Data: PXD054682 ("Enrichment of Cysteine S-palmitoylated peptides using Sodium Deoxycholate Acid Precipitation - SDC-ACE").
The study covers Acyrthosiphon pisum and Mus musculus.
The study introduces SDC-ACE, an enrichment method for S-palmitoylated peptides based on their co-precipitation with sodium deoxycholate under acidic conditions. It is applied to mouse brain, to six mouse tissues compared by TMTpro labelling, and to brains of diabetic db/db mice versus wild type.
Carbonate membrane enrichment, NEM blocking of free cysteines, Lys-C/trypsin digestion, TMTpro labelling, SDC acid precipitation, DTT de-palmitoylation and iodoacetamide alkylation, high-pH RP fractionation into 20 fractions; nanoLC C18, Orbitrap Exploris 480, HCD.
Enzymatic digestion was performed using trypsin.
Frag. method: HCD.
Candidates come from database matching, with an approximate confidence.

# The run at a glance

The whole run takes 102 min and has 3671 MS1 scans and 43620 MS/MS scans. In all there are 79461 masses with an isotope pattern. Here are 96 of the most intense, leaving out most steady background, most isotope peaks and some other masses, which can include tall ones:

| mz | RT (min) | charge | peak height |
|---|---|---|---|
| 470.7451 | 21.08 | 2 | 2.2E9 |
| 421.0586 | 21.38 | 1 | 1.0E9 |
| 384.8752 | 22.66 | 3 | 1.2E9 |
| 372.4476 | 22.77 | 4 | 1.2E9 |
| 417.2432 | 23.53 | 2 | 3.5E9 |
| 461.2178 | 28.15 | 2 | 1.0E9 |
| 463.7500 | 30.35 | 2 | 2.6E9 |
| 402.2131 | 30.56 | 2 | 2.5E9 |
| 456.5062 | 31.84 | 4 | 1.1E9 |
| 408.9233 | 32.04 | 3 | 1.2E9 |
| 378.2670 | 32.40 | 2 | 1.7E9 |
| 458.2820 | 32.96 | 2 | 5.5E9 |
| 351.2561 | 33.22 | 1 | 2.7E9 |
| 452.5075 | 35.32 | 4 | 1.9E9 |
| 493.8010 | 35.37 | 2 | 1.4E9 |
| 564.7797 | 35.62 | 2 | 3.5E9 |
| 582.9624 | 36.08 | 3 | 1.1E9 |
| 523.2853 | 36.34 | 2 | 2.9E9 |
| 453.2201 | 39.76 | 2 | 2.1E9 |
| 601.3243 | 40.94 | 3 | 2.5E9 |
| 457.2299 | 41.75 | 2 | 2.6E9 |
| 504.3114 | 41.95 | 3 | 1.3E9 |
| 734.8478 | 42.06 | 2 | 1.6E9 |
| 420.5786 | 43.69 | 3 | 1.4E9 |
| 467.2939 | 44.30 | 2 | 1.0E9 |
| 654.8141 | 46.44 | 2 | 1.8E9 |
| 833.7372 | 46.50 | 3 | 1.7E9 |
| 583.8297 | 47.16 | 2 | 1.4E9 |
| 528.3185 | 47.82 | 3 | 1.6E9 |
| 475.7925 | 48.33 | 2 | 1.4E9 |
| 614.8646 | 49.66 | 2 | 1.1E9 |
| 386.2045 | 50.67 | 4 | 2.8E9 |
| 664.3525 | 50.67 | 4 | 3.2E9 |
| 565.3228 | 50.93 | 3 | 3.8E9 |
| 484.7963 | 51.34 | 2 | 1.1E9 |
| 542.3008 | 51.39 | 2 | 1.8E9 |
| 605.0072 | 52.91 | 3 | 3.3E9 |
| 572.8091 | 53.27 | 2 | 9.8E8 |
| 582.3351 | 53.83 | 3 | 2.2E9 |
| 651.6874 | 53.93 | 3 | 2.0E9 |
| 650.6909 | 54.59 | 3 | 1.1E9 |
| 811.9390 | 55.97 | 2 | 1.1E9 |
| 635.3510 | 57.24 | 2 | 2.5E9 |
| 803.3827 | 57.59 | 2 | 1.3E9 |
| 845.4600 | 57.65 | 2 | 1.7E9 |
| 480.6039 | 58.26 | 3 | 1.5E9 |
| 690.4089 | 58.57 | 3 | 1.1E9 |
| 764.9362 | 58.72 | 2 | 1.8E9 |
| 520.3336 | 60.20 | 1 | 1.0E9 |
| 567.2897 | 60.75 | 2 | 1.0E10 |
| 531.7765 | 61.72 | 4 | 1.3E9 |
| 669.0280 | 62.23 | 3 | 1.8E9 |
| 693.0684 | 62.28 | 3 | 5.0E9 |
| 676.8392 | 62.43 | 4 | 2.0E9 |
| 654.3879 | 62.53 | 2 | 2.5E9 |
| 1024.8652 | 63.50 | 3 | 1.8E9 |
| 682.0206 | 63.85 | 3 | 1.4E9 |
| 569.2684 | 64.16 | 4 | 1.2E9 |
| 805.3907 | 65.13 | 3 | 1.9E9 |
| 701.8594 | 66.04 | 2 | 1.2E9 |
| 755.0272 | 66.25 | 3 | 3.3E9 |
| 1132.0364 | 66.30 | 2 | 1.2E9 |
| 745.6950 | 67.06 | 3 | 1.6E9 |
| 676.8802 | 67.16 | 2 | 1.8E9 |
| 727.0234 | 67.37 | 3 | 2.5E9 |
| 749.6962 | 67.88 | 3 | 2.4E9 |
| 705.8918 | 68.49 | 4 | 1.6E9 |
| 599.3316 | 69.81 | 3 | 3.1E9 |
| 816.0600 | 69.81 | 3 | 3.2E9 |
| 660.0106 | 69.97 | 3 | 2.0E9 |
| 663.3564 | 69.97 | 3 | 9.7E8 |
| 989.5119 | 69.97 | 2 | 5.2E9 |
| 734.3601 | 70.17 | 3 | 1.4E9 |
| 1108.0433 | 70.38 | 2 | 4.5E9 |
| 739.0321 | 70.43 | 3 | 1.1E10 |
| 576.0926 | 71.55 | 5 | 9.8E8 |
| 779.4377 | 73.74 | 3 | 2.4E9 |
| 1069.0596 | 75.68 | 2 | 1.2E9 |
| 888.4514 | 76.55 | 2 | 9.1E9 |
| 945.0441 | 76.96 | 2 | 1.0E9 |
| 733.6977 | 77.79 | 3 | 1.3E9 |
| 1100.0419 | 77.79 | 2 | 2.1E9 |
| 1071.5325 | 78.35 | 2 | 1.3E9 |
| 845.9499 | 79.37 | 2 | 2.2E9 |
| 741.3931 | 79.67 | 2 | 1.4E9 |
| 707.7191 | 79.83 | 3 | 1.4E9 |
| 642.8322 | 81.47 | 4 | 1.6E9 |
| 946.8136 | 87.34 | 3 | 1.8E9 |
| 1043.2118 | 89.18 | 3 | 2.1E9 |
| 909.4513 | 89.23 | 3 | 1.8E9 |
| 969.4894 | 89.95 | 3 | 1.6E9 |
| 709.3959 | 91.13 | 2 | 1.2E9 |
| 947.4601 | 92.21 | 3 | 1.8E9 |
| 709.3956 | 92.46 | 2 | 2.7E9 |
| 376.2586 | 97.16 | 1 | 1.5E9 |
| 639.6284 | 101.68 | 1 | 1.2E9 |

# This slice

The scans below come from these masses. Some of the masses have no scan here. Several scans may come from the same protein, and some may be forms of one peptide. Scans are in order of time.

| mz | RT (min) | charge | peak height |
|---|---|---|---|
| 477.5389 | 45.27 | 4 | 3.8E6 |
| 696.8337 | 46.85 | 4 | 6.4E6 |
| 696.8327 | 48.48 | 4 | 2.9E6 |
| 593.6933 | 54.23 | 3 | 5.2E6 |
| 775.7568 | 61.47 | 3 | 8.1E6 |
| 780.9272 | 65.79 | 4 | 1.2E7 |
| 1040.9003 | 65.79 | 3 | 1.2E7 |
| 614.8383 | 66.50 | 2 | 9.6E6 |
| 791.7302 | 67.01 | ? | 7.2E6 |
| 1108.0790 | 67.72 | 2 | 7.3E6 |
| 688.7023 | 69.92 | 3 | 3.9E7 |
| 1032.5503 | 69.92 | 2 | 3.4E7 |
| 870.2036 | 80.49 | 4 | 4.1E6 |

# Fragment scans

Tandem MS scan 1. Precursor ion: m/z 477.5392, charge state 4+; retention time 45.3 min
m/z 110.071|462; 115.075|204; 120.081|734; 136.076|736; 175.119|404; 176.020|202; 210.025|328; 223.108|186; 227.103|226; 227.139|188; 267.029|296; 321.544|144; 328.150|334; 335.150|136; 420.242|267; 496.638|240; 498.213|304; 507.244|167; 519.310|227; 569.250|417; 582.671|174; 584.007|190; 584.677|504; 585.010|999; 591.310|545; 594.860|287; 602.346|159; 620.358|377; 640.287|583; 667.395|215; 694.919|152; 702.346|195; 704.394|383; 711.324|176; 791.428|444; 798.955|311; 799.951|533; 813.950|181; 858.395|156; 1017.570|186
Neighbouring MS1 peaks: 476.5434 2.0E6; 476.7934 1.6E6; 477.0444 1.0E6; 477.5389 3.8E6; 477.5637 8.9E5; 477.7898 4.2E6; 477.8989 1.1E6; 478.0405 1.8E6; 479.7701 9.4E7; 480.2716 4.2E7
Assignment: [TMTpro]-DVTVPEK[TMTpro]RQAR
Match confidence: high, 99%
Peaks accounted for:
175.119: y1
321.544: y5 3+
420.242: b1
496.638: y10 3+
519.310: b2
594.860: y7 2+
602.346: b3-H2O
620.358: b3
694.919: y9 2+

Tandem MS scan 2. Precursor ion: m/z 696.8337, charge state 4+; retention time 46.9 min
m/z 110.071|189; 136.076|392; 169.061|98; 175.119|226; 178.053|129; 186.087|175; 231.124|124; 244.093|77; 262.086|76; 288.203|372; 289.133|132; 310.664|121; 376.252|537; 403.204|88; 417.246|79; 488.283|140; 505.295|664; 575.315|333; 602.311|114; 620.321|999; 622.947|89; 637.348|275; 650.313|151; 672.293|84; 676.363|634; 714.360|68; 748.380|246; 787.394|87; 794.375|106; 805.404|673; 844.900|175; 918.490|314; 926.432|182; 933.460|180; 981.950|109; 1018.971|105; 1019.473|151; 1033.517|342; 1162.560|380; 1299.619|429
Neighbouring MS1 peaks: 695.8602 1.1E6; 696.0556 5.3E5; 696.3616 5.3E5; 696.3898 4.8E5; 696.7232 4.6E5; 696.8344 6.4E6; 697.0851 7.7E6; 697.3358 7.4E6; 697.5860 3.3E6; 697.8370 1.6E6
Assignment: AEDQGQYTC[Carbamidomethyl]K[TMTpro]HEDLETSAELR
Match confidence: high, 99%
Peaks accounted for:
110.071: H immonium
136.076: Y immonium
175.119: y1
186.087: internal QG
244.093: internal DQ
262.086: internal TC[Carbamidomethyl]
288.203: y2
403.204: y7 2+
417.246: y3
488.283: y4
575.315: y5
622.947: b13 3+
650.313: y11 2+
676.363: y6
787.394: y7-H2O
805.404: y7
918.490: y8
981.950: b14-NH3 2+
1033.517: y9
1162.560: y10
1299.619: y11

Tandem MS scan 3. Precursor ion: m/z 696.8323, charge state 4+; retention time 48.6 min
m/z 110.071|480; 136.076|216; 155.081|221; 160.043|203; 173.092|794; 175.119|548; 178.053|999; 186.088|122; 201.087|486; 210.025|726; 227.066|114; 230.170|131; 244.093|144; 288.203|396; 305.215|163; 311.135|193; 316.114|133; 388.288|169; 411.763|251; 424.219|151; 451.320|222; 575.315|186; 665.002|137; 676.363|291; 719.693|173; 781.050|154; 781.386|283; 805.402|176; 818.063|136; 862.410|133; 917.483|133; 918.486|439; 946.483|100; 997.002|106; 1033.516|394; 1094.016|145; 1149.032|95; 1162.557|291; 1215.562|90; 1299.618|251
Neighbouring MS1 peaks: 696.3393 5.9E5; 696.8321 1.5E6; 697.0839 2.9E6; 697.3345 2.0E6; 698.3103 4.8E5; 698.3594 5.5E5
Same precursor as scan 2, but 2 min later. Shared peaks include that scan's y2, y5, y6, y7, y8, y9, y10 and y11.
Assignment: AEDQGQYTC[Carbamidomethyl]K[TMTpro]HEDLETSAELR
Match confidence: high, 99%
Peaks accounted for:
110.071: H immonium
136.076: Y immonium
173.092: a2
175.119: y1
186.088: internal QG
201.087: b2
244.093: internal DQ
288.203: y2
305.215: intact tag
316.114: b3
575.315: y5
665.002: y14 3+
676.363: y6
781.050: y17 3+
781.386: y17 3+ M+1
805.402: y7
918.486: y8
946.483: y13 2+
997.002: y14 2+
1033.516: y9
1162.557: y10
1299.618: y11

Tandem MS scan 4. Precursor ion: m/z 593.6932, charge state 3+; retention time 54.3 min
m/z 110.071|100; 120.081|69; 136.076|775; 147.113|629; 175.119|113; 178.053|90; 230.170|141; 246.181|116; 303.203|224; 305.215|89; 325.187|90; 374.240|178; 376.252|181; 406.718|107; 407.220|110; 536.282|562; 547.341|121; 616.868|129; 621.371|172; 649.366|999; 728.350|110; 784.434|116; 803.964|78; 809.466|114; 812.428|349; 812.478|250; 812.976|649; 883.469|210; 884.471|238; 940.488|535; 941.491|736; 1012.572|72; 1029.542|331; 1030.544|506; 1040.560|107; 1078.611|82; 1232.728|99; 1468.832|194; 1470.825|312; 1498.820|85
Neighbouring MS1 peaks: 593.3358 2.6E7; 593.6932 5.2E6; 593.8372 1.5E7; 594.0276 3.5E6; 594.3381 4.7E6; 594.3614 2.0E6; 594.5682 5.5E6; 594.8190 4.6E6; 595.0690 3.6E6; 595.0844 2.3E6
Assignment: [TMTpro]-LEPNDK[TMTpro]VVTR
Match confidence: low, 60%
Peaks accounted for:
175.119: y1
305.215: intact tag
547.341: b2
616.868: y8 2+
1232.728: y8

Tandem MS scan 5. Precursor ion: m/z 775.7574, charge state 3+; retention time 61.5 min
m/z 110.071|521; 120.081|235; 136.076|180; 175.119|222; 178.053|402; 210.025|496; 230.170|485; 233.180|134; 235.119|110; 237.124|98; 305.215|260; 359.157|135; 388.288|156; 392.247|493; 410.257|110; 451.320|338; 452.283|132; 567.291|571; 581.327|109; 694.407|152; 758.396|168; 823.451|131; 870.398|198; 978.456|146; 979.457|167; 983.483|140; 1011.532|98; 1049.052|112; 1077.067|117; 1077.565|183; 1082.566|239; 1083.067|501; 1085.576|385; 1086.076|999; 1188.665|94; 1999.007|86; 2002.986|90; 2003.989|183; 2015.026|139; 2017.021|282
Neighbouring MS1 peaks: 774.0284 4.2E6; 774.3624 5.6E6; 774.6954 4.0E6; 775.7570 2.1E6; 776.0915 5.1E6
Assignment: [TMTpro]-FEC[Carbamidomethyl]EISK[TMTpro]ENEK[TMTpro]
Match confidence: fairly high, 90%
Peaks accounted for:
120.081: F immonium
305.215: intact tag
451.320: y1
452.283: b1
581.327: b2
694.407: y3
823.451: y4
870.398: b4
983.483: b5

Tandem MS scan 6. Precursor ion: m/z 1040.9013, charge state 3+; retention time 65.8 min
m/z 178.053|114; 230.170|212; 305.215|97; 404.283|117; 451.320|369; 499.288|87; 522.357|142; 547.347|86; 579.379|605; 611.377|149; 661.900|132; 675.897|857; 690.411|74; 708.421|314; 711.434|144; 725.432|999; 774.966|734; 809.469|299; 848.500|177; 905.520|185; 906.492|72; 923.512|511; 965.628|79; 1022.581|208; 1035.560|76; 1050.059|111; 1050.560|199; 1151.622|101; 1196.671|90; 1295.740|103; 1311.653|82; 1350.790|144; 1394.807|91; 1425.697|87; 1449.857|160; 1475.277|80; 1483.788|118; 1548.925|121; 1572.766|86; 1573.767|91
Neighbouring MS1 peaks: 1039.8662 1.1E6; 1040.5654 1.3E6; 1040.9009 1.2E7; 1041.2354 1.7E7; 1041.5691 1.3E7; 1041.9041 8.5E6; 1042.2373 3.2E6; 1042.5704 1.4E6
Assignment: [TMTpro]-VK[TMTpro]EQQEVVFNC[Carbamidomethyl]EVNTEGAK[TMTpro]
Match confidence: high, 99%
Peaks accounted for:
305.215: intact tag
404.283: b1
451.320: y1
522.357: y2
547.347: b4 2+
579.379: y3
611.377: b5 2+
675.897: b6 2+
690.411: y4-H2O
708.421: y4
725.432: b7 2+
774.966: b8 2+
809.469: y5
848.500: b9 2+
905.520: b10 2+
906.492: y6-NH3
923.512: y6
965.628: b3
1022.581: y7
1050.059: b12 2+
1050.560: b12 2+ M+1
1151.622: y8
1311.653: y9
1350.790: b6
1425.697: y10
1449.857: b7
1548.925: b8
1572.766: y11
1573.767: y11 M+1

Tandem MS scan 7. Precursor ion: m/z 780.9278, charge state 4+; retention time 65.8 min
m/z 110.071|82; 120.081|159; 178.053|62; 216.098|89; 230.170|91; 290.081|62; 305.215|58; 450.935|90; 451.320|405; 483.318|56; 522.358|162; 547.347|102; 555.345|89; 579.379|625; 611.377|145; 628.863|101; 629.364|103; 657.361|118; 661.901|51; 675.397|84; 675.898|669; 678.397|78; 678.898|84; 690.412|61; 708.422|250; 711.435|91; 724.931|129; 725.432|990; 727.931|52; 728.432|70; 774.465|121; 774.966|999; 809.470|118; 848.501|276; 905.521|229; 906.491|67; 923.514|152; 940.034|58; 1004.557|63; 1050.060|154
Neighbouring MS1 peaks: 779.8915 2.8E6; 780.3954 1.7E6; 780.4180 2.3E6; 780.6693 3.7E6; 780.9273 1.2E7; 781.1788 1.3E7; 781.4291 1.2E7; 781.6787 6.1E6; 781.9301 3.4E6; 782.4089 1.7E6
Same neutral mass as scan 6, at another charge and at about the same time. Shared peaks include that scan's b10 2+, b12 2+, y1, y2, y3, y4, y5 and y6.
Assignment: [TMTpro]-VK[TMTpro]EQQEVVFNC[Carbamidomethyl]EVNTEGAK[TMTpro]
Match confidence: high, 99%
Peaks accounted for:
120.081: F immonium
216.098: internal NT
290.081: internal C[Carbamidomethyl]E
305.215: intact tag
451.320: y1
483.318: b3 2+
522.358: y2
547.347: b4 2+
579.379: y3
611.377: b5 2+
675.898: b6 2+
690.412: y4-H2O
708.422: y4
725.432: b7 2+
774.966: b8 2+
809.470: y5
848.501: b9 2+
905.521: b10 2+
923.514: y6
1050.060: b12 2+

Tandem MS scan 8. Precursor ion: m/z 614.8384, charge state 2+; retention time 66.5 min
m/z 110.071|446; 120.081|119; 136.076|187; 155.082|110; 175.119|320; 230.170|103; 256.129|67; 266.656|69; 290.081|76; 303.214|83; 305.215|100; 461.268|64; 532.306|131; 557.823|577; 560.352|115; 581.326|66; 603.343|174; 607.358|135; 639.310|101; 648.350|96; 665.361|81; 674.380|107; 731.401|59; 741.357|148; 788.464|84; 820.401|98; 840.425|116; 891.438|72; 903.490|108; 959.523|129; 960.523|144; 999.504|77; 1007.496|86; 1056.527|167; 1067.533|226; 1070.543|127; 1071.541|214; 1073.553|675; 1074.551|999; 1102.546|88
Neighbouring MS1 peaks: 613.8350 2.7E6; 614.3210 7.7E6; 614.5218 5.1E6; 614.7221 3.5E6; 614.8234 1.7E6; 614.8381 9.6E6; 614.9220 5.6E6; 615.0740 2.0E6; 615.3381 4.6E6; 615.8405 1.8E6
Assignment: [TMTpro]-FEC[Carbamidomethyl]VLTR
Match confidence: fairly high, 90%
Peaks accounted for:
120.081: F immonium
175.119: y1
305.215: intact tag
581.326: b2
648.350: y5
741.357: b3
840.425: b4

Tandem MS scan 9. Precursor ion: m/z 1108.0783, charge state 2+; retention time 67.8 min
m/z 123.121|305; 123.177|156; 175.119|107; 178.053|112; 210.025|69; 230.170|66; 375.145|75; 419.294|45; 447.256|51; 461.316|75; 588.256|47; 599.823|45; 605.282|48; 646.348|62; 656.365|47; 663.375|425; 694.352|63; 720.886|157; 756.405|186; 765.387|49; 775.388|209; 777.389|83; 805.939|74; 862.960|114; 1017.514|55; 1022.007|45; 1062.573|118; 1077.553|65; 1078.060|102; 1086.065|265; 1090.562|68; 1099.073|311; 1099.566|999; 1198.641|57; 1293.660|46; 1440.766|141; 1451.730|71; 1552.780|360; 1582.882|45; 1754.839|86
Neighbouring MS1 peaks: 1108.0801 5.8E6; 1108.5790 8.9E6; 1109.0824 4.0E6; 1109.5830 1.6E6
Assignment: [TMTpro]-RSDTGTYIIEAVNVC[Carbamidomethyl]GR
Match confidence: high, 99%
Peaks accounted for:
175.119: y1
375.145: y3-NH3
461.316: b1
588.256: y5-NH3
599.823: b8 2+
605.282: y5
646.348: b3-NH3
656.365: b9 2+
663.375: b3
720.886: b10 2+
756.405: b11 2+
775.388: y7
805.939: b12 2+
862.960: b13 2+
1017.514: y9
1099.073: prec-H2O 2+
1099.566: prec-NH3 2+
1198.641: b8
1293.660: y11
1440.766: b10
1451.730: y13
1552.780: y14
1754.839: y16

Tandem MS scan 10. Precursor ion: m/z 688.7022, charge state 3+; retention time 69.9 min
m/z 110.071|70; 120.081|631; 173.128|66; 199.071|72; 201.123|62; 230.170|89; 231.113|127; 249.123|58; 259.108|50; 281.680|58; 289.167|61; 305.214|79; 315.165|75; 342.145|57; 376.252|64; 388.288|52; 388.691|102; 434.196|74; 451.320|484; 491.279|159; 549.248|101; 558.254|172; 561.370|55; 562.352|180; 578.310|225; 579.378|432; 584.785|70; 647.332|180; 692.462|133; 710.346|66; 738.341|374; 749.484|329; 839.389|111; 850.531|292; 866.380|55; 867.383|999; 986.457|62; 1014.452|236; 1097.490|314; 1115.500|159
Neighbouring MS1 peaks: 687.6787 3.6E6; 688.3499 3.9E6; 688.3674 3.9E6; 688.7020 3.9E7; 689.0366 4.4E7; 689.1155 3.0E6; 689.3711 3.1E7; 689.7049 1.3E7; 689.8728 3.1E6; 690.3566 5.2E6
Assignment: [TMTpro]-ADSC[Carbamidomethyl]EFTVTGLQK[TMTpro]
Match confidence: high, 99%
Peaks accounted for:
120.081: F immonium
173.128: internal TV-CO
201.123: internal TV
231.113: internal FT-H2O
249.123: internal FT
281.680: y2-NH3 2+
305.214: intact tag
376.252: b1
451.320: y1
491.279: b2
561.370: y2-H2O
562.352: y2-NH3
578.310: b3
579.378: y2
692.462: y3
710.346: a4
738.341: b4
749.484: y4
839.389: a5
850.531: y5
867.383: b5
986.457: a6
1014.452: b6
1097.490: b7-H2O
1115.500: b7

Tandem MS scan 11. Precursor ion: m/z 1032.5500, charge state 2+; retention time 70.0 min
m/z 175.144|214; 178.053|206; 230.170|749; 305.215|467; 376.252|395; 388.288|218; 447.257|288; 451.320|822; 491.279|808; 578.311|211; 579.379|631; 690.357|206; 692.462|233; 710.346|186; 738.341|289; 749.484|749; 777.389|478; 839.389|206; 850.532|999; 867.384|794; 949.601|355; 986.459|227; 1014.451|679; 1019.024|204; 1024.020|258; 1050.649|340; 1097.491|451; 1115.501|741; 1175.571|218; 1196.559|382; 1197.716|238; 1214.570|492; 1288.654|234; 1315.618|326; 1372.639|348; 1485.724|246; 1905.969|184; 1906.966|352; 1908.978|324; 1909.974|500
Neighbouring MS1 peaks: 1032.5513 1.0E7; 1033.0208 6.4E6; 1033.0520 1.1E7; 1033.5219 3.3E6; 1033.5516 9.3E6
The same neutral mass as scan 10, at another charge and at about the same time. Shared peaks include scan 10's b5, b6, b7, y1, y2, y3, y4 and y5.
Assignment: [TMTpro]-ADSC[Carbamidomethyl]EFTVTGLQK[TMTpro]
Match confidence: high, 99%
Peaks accounted for:
305.215: intact tag
376.252: b1
451.320: y1
491.279: b2
578.311: b3
579.379: y2
692.462: y3
710.346: a4
738.341: b4
749.484: y4
839.389: a5
850.532: y5
867.384: b5
949.601: y6
986.459: a6
1014.451: b6
1050.649: y7
1097.491: b7-H2O
1115.501: b7
1196.559: b8-H2O
1197.716: y8
1214.570: b8
1315.618: b9
1372.639: b10
1485.724: b11

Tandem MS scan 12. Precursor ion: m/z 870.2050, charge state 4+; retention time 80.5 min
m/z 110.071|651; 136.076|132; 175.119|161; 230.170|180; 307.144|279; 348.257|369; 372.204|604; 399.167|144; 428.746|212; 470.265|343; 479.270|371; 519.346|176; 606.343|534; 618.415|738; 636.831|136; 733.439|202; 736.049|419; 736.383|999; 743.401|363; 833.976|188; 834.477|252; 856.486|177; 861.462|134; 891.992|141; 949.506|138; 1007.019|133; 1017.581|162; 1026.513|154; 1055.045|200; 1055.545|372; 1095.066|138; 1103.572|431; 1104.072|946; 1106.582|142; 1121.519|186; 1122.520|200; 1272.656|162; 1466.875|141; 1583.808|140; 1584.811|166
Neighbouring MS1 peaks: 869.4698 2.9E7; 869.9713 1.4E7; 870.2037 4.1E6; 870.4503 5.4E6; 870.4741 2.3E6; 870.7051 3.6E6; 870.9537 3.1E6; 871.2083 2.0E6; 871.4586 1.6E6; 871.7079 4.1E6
Assignment: [TMTpro]-DSVHLTWEPPDDDGGSPLTGYVVEK[TMTpro]R
Match confidence: fairly high, 90%
Peaks accounted for:
110.071: H immonium
136.076: Y immonium
175.119: y1
372.204: b4 2+
428.746: b5 2+
470.265: b6-H2O 2+
479.270: b6 2+
606.343: b3
636.831: b8 2+
733.439: y10 2+
736.049: y18 3+
736.383: y18 3+ M+1
743.401: b4
833.976: y13 2+
834.477: y13 2+ M+1
856.486: b5
1055.045: y17 2+
1055.545: y17 2+ M+1
1095.066: y18-NH3 2+
1103.572: y18 2+
1104.072: y18 2+ M+1
1272.656: b8

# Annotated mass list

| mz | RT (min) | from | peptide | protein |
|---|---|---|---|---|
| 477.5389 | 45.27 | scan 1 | [TMTpro]-DVTVPEK[TMTpro]RQAR | Ttn |
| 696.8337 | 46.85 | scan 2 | AEDQGQYTC[Carbamidomethyl]K[TMTpro]HEDLETSAELR | Ttn |
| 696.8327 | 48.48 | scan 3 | AEDQGQYTC[Carbamidomethyl]K[TMTpro]HEDLETSAELR | Ttn |
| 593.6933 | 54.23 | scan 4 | [TMTpro]-LEPNDK[TMTpro]VVTR (uncertain) | Ttn, if the peptide is right |
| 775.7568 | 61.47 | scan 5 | [TMTpro]-FEC[Carbamidomethyl]EISK[TMTpro]ENEK[TMTpro] | Ttn |
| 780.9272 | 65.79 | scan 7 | [TMTpro]-VK[TMTpro]EQQEVVFNC[Carbamidomethyl]EVNTEGAK[TMTpro] | Ttn |
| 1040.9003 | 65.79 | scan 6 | [TMTpro]-VK[TMTpro]EQQEVVFNC[Carbamidomethyl]EVNTEGAK[TMTpro] | Ttn |
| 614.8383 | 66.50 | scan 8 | [TMTpro]-FEC[Carbamidomethyl]VLTR | Ttn |
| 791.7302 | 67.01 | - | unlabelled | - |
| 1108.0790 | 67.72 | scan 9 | [TMTpro]-RSDTGTYIIEAVNVC[Carbamidomethyl]GR | Ttn |
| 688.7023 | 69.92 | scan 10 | [TMTpro]-ADSC[Carbamidomethyl]EFTVTGLQK[TMTpro] | Ttn |
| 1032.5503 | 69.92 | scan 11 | [TMTpro]-ADSC[Carbamidomethyl]EFTVTGLQK[TMTpro] | Ttn |
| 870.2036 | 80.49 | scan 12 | [TMTpro]-DSVHLTWEPPDDDGGSPLTGYVVEK[TMTpro]R | Ttn |

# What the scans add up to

- Scans 1, 2, 3, 5, 6, 7, 8, 9, 10, 11 and 12: 8 peptides of Titin (Ttn, A2ASS6). These scans cover residues 9696-9716, 13283-13300, 14182-14192, 14440-14458, 14932-14944, 15291-15316 and 15544-15560 of its 35213 residues. Scan 4 may belong here too.